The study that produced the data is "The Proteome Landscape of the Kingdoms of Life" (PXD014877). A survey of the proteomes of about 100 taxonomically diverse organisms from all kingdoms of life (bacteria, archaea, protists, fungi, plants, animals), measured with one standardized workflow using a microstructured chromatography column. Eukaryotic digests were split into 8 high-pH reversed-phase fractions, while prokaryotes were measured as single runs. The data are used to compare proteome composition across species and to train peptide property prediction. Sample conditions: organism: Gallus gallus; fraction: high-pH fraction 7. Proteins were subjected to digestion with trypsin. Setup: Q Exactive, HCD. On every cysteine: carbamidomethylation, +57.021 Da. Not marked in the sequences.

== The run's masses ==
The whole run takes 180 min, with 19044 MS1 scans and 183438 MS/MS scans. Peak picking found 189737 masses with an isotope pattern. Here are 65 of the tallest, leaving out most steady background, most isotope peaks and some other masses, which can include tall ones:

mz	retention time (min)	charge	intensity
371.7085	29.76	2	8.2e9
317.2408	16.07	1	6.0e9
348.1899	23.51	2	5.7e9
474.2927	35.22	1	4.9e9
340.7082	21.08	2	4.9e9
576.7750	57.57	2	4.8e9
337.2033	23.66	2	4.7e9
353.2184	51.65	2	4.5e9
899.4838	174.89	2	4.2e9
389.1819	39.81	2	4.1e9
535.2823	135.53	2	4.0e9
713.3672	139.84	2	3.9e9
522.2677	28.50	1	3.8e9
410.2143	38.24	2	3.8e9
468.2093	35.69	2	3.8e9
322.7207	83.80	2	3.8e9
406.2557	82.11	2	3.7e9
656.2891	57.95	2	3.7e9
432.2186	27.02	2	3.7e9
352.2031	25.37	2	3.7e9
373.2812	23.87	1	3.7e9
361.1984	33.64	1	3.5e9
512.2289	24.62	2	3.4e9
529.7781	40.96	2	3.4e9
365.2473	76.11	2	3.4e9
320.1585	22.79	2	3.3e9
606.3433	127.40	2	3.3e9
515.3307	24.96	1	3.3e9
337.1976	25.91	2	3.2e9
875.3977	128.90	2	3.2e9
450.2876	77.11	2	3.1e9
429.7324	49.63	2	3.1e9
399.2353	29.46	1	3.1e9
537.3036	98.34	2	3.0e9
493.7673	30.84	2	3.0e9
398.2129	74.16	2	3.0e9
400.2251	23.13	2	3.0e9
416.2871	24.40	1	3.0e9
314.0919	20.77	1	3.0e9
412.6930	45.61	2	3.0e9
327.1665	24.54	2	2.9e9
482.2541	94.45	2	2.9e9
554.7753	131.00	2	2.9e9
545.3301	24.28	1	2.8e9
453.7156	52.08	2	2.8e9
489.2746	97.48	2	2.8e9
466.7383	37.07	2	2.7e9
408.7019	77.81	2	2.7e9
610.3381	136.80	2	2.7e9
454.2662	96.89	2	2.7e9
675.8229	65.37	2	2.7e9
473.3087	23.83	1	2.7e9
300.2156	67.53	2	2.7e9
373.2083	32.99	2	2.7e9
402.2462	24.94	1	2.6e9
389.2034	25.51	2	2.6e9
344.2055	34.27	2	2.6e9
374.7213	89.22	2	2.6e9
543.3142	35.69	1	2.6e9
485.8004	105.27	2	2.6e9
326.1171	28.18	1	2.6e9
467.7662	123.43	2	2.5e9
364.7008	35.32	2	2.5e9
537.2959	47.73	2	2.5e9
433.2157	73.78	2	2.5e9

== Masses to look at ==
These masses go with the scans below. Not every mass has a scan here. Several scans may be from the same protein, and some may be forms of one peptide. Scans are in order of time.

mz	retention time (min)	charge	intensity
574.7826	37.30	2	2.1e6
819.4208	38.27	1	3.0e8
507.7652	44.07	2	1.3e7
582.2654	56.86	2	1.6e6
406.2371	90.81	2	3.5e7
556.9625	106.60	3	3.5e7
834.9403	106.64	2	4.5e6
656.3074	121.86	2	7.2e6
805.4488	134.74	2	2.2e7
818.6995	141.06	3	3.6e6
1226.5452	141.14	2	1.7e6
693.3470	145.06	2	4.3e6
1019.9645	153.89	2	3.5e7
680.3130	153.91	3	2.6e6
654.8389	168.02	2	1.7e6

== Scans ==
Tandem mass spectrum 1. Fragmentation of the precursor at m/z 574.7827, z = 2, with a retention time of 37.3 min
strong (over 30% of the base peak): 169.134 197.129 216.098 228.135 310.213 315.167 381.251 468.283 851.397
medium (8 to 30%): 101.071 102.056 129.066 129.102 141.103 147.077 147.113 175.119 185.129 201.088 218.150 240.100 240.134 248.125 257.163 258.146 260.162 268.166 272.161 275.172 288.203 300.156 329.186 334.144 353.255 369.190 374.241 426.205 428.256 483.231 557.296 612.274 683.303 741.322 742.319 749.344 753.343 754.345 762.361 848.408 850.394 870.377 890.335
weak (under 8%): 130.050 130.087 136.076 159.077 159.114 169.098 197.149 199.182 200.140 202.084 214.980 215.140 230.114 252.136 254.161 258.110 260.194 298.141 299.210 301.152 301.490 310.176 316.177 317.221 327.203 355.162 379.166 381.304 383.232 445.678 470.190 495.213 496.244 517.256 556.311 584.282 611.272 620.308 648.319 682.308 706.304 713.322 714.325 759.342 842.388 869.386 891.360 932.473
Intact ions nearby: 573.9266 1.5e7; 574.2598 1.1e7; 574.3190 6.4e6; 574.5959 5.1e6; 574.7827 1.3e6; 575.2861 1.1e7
Peaks accounted for: no ion series assigned
Match: not identified
Part of the spectrum fits: RPDNEEQPAADDYAK, 3+, precursor 573.59. Ions: 147.113 (y1+), 218.150 (y2+), 254.161 (b2+), 369.190 (b3+), 483.231 (b4+), 612.274 (b5+), 682.308 (y6+), 741.322 (b6+), 753.343 (y7+), 850.394 (y8+)

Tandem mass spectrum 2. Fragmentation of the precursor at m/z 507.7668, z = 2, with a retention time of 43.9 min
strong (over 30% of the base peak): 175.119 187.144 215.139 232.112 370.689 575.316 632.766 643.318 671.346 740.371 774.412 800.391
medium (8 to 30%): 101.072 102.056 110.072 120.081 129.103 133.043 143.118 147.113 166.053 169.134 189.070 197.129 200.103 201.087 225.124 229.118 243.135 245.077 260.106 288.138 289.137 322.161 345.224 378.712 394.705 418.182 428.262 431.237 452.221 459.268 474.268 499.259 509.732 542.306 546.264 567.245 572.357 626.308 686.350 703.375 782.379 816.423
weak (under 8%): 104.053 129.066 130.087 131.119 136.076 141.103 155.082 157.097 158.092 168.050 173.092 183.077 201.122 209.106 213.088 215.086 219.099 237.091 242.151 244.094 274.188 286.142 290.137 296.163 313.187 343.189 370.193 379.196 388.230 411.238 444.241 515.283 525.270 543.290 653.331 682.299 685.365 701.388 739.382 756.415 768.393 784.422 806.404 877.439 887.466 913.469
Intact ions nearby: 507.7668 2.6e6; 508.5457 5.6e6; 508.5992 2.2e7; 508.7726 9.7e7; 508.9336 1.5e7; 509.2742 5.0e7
Peaks accounted for: 187.144 (a2+), 800.391 (y7+), 215.139 (b2+), 671.346 (y6+), 175.119 (y1+), 428.262 (y4+), 197.129 (b2-H2O+), 542.306 (y5+), 102.056 (imm(E)), 782.379 (y7-H2O+), 274.188 (y2+), 653.331 (y6-H2O+), 411.238 (y4-NH3+), 158.092 (y1-NH3+), 913.469 (y8+)
Match: TLEENPGVR
Est. probability: 0.99
Source protein: Syntaxin binding protein 3 (STXBP3, A0A8V0YDV4)

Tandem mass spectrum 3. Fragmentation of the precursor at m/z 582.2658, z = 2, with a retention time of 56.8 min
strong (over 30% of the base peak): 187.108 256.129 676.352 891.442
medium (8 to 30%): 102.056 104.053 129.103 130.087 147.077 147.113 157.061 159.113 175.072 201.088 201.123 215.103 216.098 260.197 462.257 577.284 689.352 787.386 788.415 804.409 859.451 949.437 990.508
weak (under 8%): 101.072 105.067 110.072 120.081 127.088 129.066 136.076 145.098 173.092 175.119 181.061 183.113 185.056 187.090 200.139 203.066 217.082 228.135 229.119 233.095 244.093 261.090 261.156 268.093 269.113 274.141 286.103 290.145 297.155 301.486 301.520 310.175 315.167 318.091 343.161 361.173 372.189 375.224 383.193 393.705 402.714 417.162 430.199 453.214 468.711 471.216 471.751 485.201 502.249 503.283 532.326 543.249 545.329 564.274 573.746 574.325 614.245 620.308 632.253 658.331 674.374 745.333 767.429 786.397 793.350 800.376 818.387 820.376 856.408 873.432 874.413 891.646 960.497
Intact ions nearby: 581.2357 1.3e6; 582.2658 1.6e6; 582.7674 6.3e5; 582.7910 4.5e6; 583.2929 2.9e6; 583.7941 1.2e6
Peaks accounted for: 187.108 (a2+), 147.113 (y1+), 129.103 (y1-H2O+), 130.087 (y1-NH3+), 102.056 (imm(E)), 215.103 (b2+), 689.352 (y6+), 949.437 (y8+), 104.053 (imm(M)), 818.387 (y7+), 261.156 (y2+), 503.283 (y4+), 573.746 (precursor-NH3++), 372.189 (y3-H2O+), 574.325 (y5+), 800.376 (y7-H2O+)
Match: DVMEDAIENK
Est. probability: 0.95
Source protein: Syntaxin binding protein 3 (STXBP3, A0A8V0YDV4)

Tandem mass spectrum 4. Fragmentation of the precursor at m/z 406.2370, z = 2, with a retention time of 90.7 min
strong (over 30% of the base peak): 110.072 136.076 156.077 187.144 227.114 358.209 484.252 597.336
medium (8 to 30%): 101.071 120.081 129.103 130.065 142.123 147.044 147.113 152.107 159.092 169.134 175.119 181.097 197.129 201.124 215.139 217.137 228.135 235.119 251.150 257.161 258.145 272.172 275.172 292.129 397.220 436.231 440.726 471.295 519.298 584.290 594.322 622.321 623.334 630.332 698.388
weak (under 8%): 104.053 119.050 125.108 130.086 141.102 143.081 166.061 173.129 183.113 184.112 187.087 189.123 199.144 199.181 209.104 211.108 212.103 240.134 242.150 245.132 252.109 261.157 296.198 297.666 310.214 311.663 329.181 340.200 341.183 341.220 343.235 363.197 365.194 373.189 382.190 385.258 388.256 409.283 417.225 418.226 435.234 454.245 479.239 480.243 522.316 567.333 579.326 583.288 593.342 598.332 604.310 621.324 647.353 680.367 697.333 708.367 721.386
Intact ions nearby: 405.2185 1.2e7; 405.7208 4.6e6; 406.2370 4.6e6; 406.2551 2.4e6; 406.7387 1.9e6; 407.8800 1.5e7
Peaks accounted for: 156.077 (y1+), 187.144 (a2+), 110.072 (imm(H)), 484.252 (y5+), 227.114 (y2+), 597.336 (y6+), 215.139 (b2+), 258.145 (int(LSG)), 698.388 (y7+), 197.129 (b2-H2O+), 397.220 (y4+), 240.134 (int(LSG-H2O)), 340.200 (y3+), 680.367 (y7-H2O+), 242.150 (int(GLA)), 329.181 (int(SGLA)), 579.326 (y6-H2O+), 209.104 (y2-H2O+), 310.214 (b3-H2O+)
Match: LTLSGLAH
Est. probability: 0.99
Source protein: Syntaxin binding protein 3 (STXBP3, A0A8V0YDV4)

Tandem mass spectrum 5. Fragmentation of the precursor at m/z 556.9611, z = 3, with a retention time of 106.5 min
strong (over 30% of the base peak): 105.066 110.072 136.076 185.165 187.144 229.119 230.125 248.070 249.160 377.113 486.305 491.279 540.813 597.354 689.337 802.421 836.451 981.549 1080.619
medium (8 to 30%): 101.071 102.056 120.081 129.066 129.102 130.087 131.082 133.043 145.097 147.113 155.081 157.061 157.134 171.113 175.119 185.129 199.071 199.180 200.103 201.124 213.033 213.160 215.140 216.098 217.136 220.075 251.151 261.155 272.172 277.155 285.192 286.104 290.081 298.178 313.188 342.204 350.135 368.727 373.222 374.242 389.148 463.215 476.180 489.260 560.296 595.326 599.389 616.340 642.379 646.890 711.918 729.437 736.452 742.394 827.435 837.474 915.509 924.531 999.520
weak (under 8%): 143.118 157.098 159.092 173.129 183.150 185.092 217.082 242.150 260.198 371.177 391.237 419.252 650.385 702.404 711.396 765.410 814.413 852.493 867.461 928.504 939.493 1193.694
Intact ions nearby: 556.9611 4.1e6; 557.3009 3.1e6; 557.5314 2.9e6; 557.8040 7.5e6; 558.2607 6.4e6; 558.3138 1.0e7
Peaks accounted for: 981.549 (y9+), 540.813 (y10++), 248.070 (b2+), 491.279 (y9++), 377.113 (b3+), 1080.619 (y10+), 597.354 (y11++), 486.305 (y4+), 110.072 (imm(H)), 599.389 (y5+), 102.056 (imm(E)), 175.119 (y1+), 220.075 (a2+), 373.222 (y3+), 736.452 (y6+), 272.172 (y2+), 646.890 (y12++), 342.204 (int(EVI)), 924.531 (y8+), 476.180 (b4+), 133.043 (imm(C(cam))), 368.727 (y6++), 389.148 (int(CEV)), 419.252 (y7++), 1193.694 (y11+), 702.404 (y13-H2O++)
Match: SCEVIVGSTHILTPR
Est. probability: 0.99
Source protein: Syntaxin binding protein 3 (STXBP3, A0A8V0YDV4)
Likely also present: AGAILEAWQR, 2+, precursor 557.80. Ions: 129.066 (b2+), 200.103 (b3+), 313.188 (b4+), 489.260 (y3+), 560.296 (y4+), 689.337 (y5+), 802.421 (y6+), 915.509 (y7+)

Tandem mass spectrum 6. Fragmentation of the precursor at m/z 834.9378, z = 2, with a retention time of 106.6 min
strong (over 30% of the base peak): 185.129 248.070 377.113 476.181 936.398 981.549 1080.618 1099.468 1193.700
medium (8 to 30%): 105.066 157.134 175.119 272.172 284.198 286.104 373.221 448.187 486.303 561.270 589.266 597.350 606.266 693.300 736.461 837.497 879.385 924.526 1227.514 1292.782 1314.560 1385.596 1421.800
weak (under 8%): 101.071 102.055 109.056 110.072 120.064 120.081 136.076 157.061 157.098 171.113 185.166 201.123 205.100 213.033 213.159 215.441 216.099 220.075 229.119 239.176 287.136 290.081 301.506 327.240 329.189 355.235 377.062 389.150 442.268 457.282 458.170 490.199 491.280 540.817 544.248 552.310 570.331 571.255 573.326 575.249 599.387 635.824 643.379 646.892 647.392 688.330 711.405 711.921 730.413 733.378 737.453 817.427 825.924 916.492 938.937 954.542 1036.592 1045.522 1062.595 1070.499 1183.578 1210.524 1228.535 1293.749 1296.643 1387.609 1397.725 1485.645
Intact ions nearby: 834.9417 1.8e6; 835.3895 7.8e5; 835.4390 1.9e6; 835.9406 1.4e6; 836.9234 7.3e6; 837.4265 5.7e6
The same neutral mass as scan 5, at another charge and at about the same time. The peaks in common include that scan's y8+, y9+, y9++, y10+, y10++, y11+, y11++ and y12++.
Peaks accounted for: 981.549 (y9+), 1080.618 (y10+), 377.113 (b3+), 476.181 (b4+), 1193.700 (y11+), 248.070 (b2+), 589.266 (b5+), 272.172 (y2+), 448.187 (a4+), 924.526 (y8+), 373.221 (y3+), 486.303 (y4+), 1292.782 (y12+), 837.497 (y7+), 597.350 (y11++), 175.119 (y1+), 1421.800 (y13+), 561.270 (a5+), 599.387 (y5+), 540.817 (y10++), 389.150 (int(CEV)), 290.081 (int(CE)), 571.255 (b5-H2O+), 711.405 (y13++), 1183.578 (b11+), 458.170 (b4-H2O+), 1070.499 (b10+), 157.098 (int(VG)), 213.159 (int(VI)), 646.892 (y12++), 825.924 (precursor-H2O++), 220.075 (a2+), 201.123 (int(EV-CO)), 110.072 (imm(H)), 1397.725 (b13+), 102.055 (imm(E)), 1062.595 (y10-H2O+), 491.280 (y9++), 688.330 (b6+), 229.119 (int(EV)), 185.166 (int(VI-CO))
Match: SCEVIVGSTHILTPR
Est. probability: 0.99
Source protein: Syntaxin binding protein 3 (STXBP3, A0A8V0YDV4)

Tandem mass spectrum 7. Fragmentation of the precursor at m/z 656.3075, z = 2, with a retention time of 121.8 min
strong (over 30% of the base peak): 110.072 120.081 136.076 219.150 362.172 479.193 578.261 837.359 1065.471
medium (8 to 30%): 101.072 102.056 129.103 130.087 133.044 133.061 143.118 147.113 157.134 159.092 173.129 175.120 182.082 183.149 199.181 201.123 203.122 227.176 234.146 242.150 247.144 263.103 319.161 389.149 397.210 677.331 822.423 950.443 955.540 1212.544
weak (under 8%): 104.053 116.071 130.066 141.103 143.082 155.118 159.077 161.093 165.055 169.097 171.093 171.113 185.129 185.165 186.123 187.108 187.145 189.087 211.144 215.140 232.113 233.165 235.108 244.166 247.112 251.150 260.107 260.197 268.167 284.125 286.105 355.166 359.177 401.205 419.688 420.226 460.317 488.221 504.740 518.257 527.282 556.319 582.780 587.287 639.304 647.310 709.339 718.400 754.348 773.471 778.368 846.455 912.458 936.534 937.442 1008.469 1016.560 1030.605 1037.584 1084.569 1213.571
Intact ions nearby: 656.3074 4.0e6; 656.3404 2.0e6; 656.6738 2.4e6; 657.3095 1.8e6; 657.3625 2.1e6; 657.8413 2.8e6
Peaks accounted for: 120.081 (imm(F)), 219.150 (a2+), 1065.471 (y9+), 837.359 (y7+), 362.172 (b3+), 479.193 (y4+), 578.261 (y5+), 950.443 (y8+), 147.113 (y1+), 129.103 (y1-H2O+), 677.331 (y6+), 247.144 (b2+), 1212.544 (y10+), 130.087 (y1-NH3+), 263.103 (int(FD)), 133.044 (imm(C(cam))), 319.161 (y3+), 389.149 (int(DLC)), 488.221 (int(DLCV)), 359.177 (int(CVV)), 260.107 (int(CV)), 232.113 (int(CV-CO)), 235.108 (int(FD-CO))
Match: VFDLCVVCGDK
Est. probability: 0.99
Source protein: Nuclear receptor subfamily 2, group C, member 1 (NR2C1, A0A1D5P5I7)

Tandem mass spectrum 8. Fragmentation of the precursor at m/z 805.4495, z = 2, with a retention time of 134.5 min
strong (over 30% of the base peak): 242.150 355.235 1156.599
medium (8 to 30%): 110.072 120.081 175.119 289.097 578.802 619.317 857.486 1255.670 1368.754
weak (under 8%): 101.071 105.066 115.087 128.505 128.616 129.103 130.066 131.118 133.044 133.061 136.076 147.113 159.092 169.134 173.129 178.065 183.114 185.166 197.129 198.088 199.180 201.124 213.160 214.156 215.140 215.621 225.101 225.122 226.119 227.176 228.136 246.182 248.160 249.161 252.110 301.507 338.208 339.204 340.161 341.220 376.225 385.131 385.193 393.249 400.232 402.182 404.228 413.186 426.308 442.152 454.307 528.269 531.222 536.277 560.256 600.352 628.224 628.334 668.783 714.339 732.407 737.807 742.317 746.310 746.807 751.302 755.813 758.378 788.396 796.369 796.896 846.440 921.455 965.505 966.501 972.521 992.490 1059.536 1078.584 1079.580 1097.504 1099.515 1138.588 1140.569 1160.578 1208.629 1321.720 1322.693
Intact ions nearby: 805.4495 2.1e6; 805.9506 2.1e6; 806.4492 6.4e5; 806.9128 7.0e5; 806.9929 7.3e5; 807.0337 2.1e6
Peaks accounted for: 1156.599 (y11+), 242.150 (b2+), 355.235 (b3+), 1368.754 (y13+), 1255.670 (y12+), 578.802 (y11++), 175.119 (y1+), 857.486 (y8+), 454.307 (b4+), 400.232 (y3+), 225.122 (b2-NH3+), 341.220 (int(QIV)), 226.119 (int(PQ)), 1059.536 (y10+), 426.308 (a4+), 173.129 (int(LS-CO)), 1079.580 (b11-H2O+), 197.129 (int(VP)), 101.071 (imm(Q)), 214.156 (a2+), 628.334 (y12++), 339.204 (int(LPQ)), 185.166 (int(IV-CO)), 213.160 (int(IV)), 201.124 (int(LS)), 600.352 (y5+), 169.134 (int(VP-CO)), 1138.588 (y11-H2O+), 972.521 (y9+), 338.208 (b3-NH3+), 183.114 (int(LS-H2O))
Match: IQIVPSDSGLSLPQR
Est. probability: 0.99
Source protein: Nuclear receptor subfamily 2, group C, member 1 (NR2C1, A0A1D5P5I7)

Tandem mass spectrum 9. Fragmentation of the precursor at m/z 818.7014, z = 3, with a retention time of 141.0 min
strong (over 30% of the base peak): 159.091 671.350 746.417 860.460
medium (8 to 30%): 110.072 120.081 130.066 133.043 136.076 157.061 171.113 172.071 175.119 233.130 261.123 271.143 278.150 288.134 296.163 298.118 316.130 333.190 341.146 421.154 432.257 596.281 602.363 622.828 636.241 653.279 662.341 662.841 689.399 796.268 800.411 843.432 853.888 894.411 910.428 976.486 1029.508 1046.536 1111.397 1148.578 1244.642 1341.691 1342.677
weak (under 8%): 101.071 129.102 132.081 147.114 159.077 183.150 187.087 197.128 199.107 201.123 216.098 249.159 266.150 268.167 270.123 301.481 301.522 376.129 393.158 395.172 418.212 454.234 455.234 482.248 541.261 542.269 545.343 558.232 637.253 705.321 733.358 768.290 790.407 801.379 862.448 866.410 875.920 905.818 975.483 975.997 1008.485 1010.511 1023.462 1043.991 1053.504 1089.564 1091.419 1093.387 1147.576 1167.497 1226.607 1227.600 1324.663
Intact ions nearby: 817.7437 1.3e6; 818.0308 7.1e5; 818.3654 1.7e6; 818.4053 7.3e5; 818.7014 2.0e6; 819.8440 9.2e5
Peaks accounted for: 671.350 (y13++), 746.417 (y8+), 860.460 (y9+), 159.091 (imm(W)), 1046.536 (y10+), 602.363 (y6+), 662.841 (y13-NH3++), 288.134 (a2+), 1341.691 (y13+), 1244.642 (y12+), 333.190 (y3+), 298.118 (b2-H2O+), 172.071 (int(NG)), 421.154 (int(PYC)), 432.257 (y4+), 175.119 (y1+), 233.130 (int(PY-CO)), 689.399 (y7+), 136.076 (imm(Y)), 636.241 (int(PYCSQ)), 662.341 (y13-H2O++), 133.043 (imm(C(cam))), 1111.397 (b8+), 296.163 (int(PPT)), 261.123 (int(PY)), 316.130 (b2+), 278.150 (int(PPT-H2O)), 596.281 (int(PPTWN)), 622.828 (y12++), 171.113 (int(GI)), 843.432 (y9-NH3+), 1029.508 (y10-NH3+), 1324.663 (y13-NH3+), 395.172 (b3-H2O+), 101.071 (imm(Q)), 376.129 (int(CSQ)), 216.098 (int(SQ)), 1093.387 (b8-H2O+), 159.077 (int(SA)), 199.107 (int(PT)), 545.343 (y5+), 558.232 (b4-H2O+)
Match: EWPYCSQCPPTWNGSGIVSAR isolated at M+2
Est. probability: 0.99
Source protein: Syntaxin binding protein 3 (STXBP3, A0A8V0YDV4)

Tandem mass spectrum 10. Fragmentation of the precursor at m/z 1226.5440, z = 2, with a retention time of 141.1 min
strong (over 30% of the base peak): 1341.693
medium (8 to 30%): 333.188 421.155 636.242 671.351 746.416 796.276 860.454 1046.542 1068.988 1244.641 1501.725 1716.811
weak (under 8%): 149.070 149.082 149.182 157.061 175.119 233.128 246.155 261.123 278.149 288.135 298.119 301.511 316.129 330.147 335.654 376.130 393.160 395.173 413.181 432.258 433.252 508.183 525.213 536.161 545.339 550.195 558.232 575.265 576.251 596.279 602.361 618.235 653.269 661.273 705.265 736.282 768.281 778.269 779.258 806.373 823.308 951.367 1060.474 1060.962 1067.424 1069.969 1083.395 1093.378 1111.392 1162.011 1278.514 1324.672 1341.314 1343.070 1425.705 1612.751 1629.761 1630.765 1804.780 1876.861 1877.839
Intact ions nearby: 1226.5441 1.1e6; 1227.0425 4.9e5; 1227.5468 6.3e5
Peaks accounted for: 1341.693 (y13+), 1068.988 (y19++), 1501.725 (y14+), 796.276 (int(PYCSQC)), 421.155 (int(PYC)), 333.188 (y3+), 746.416 (y8+), 671.351 (y13++), 1244.641 (y12+), 860.454 (y9+), 636.242 (int(PYCSQ)), 1716.811 (y16+), 1046.542 (y10+), 432.258 (y4+), 316.129 (b2+), 1876.861 (y17+), 233.128 (int(PY-CO)), 261.123 (int(PY)), 1060.474 (y19-NH3++), 1324.672 (y13-NH3+), 246.155 (y2+), 175.119 (y1+), 1630.765 (y15+ isotope), 1111.392 (b8+), 602.361 (y6+), 508.183 (int(PYCS)), 395.173 (b3-H2O+), 1629.761 (y15+), 536.161 (int(CSQC)), 1093.378 (b8-H2O+), 298.119 (b2-H2O+), 376.130 (int(CSQ)), 413.181 (b3+), 558.232 (b4-H2O+), 1083.395 (a8+), 288.135 (a2+), 1612.751 (y15-NH3+), 1162.011 (y20++), 576.251 (b4+), 823.308 (b6+), 951.367 (b7+), 545.339 (y5+), 596.279 (int(PPTWN)), 736.282 (b5+)
Match: EWPYCSQCPPTWNGSGIVSAR
Est. probability: 0.99
Source protein: Syntaxin binding protein 3 (STXBP3, A0A8V0YDV4)

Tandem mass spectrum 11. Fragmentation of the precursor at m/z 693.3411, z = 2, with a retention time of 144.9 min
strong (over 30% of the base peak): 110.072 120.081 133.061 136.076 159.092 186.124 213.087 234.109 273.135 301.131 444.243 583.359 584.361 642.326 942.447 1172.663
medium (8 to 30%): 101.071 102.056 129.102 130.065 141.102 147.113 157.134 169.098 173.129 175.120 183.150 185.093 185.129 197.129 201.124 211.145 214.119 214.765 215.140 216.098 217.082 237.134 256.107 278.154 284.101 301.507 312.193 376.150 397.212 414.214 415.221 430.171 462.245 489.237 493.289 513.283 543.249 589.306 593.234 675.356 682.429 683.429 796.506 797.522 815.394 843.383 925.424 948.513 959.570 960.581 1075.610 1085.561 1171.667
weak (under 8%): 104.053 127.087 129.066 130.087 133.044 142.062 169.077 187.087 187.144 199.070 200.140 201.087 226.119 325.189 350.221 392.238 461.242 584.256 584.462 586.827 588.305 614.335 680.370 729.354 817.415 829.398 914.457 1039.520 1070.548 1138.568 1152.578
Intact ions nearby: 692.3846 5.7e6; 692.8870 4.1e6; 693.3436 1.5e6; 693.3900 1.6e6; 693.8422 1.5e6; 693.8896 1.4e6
Peaks accounted for: 234.109 (y2+), 273.135 (a2+), 133.061 (y1+), 159.092 (imm(W)), 301.131 (b2+), 444.243 (y4+), 942.447 (b7+), 136.076 (imm(Y)), 110.072 (imm(H)), 217.082 (y2-NH3+), 843.383 (b6+), 430.171 (b3+), 513.283 (int(YLHV)), 414.214 (int(YLH)), 925.424 (b7-NH3+), 1085.561 (y9+), 216.098 (y2-H2O+), 102.056 (imm(E)), 312.193 (int(PIT)), 593.234 (b4+), 284.101 (b2-NH3+), 350.221 (int(LHV)), 1152.578 (b9+), 680.370 (y6+), 914.457 (a7+)
Match: NWEYLHVPITN
Est. probability: 0.90
Source protein: Syntaxin binding protein 3 (STXBP3, A0A8V0YDV4)

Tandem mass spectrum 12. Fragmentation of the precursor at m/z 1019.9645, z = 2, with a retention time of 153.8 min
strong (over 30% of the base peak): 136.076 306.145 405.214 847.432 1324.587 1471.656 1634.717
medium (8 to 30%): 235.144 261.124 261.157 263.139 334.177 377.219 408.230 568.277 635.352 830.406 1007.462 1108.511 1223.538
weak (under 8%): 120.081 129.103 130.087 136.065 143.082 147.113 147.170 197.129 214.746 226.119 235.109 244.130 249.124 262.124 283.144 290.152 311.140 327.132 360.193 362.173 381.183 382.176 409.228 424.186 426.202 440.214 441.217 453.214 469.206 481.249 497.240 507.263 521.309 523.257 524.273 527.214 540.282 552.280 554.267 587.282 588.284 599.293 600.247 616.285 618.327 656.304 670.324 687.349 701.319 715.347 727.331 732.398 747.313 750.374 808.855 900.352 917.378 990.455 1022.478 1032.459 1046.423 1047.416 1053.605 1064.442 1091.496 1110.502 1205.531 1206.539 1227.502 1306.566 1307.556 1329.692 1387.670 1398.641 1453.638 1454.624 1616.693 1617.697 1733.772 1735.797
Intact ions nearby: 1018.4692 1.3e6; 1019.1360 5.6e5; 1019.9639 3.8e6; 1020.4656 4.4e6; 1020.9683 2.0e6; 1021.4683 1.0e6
Peaks accounted for: 306.145 (b3+), 136.076 (imm(Y)), 847.432 (y7+), 405.214 (b4+), 1324.587 (y11+), 1471.656 (y12+), 1634.717 (y13+), 377.219 (a4+), 1223.538 (y10+), 1108.511 (y9+), 235.144 (int(YV-CO)), 635.352 (y5+), 1007.462 (y8+), 261.157 (y2+), 263.139 (int(YV)), 568.277 (b5+), 830.406 (y7-NH3+), 334.177 (int(AYV)), 540.282 (a5+), 129.103 (y1-H2O+), 147.113 (y1+), 283.144 (int(YF-CO)), 521.309 (y4+), 1617.697 (y13-NH3+), 426.202 (int(YVY)), 1307.556 (y11-NH3+), 1454.624 (y12-NH3+), 120.081 (imm(F)), 715.347 (b6+), 235.109 (int(AY)), 440.214 (int(PDNL)), 311.140 (int(YF)), 497.240 (int(AYVY)), 1306.566 (y11-H2O+), 130.087 (y1-NH3+), 1453.638 (y12-H2O+), 327.132 (int(PDN)), 1733.772 (y14+), 587.282 (int(PDNLF)), 143.082 (b2+), 244.130 (y2-NH3+), 687.349 (a6+), 808.855 (y13-H2O++), 249.124 (int(FT)), 750.374 (y6+), 527.214 (int(YFTD)), 618.327 (y5-NH3+), 1205.531 (y10-H2O+), 727.331 (y12-H2O++)
Match: AAYVYFTDTCPDNLFNK
Est. probability: 0.99
Source protein: Syntaxin binding protein 3 (STXBP3, A0A8V0YDV4)

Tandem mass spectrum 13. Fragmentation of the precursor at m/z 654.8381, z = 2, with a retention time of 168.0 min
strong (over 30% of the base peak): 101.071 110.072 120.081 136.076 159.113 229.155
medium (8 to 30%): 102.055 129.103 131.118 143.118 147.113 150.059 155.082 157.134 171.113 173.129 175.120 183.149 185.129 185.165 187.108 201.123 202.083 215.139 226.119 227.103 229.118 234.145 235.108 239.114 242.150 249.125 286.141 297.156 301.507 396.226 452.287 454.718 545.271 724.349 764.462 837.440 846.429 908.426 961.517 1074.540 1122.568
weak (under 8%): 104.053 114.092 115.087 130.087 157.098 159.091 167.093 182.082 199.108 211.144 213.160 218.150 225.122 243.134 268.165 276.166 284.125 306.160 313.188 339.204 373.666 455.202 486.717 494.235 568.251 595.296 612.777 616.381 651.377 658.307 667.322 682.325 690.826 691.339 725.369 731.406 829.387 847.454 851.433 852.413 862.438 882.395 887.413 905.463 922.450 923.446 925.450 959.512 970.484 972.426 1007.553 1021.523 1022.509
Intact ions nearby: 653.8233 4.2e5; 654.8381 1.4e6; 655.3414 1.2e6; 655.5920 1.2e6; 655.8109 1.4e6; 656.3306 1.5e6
Peaks accounted for: 120.081 (imm(F)), 159.113 (a2+), 1122.568 (y10+), 187.108 (b2+), 724.349 (y6+), 129.103 (y1-H2O+), 837.440 (y7+), 147.113 (y1+), 286.141 (int(DGL)), 234.145 (y2+), 130.087 (y1-NH3+), 1007.553 (y9+), 284.125 (b3-H2O+)
Match: SVDGLIDDFISK
Est. probability: 0.80
Source protein: Syntaxin binding protein 3 (STXBP3, A0A8V0YDV4), if the peptide is right

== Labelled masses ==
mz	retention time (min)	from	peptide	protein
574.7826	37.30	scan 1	no label	-
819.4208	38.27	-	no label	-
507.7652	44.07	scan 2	TLEENPGVR	STXBP3
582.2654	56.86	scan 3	DVMEDAIENK	STXBP3
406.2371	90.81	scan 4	LTLSGLAH	STXBP3
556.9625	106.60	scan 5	SCEVIVGSTHILTPR	STXBP3
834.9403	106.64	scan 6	SCEVIVGSTHILTPR	STXBP3
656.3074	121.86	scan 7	VFDLCVVCGDK	NR2C1
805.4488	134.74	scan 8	IQIVPSDSGLSLPQR	NR2C1
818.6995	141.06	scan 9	EWPYCSQCPPTWNGSGIVSAR isolated at M+2	STXBP3
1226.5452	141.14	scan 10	EWPYCSQCPPTWNGSGIVSAR	STXBP3
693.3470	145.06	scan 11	NWEYLHVPITN	STXBP3
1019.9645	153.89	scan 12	AAYVYFTDTCPDNLFNK	STXBP3
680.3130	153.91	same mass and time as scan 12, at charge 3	AAYVYFTDTCPDNLFNK	STXBP3
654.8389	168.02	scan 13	SVDGLIDDFISK (uncertain)	STXBP3, if the peptide is right

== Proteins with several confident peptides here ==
- Scans 2, 3, 4, 5, 6, 9, 10, 11 and 12: 7 peptides of Syntaxin binding protein 3 (STXBP3, A0A8V0YDV4). These scans cover residues 124-140, 206-214, 341-348, 460-470, 501-510, 515-535 and 577-591 of its 612 residues. Scan 13 may belong here too.
- Scans 7 and 8: 2 peptides of Nuclear receptor subfamily 2, group C, member 1 (NR2C1, A0A1D5P5I7). These scans cover residues 38-52 and 146-156 of its 639 residues.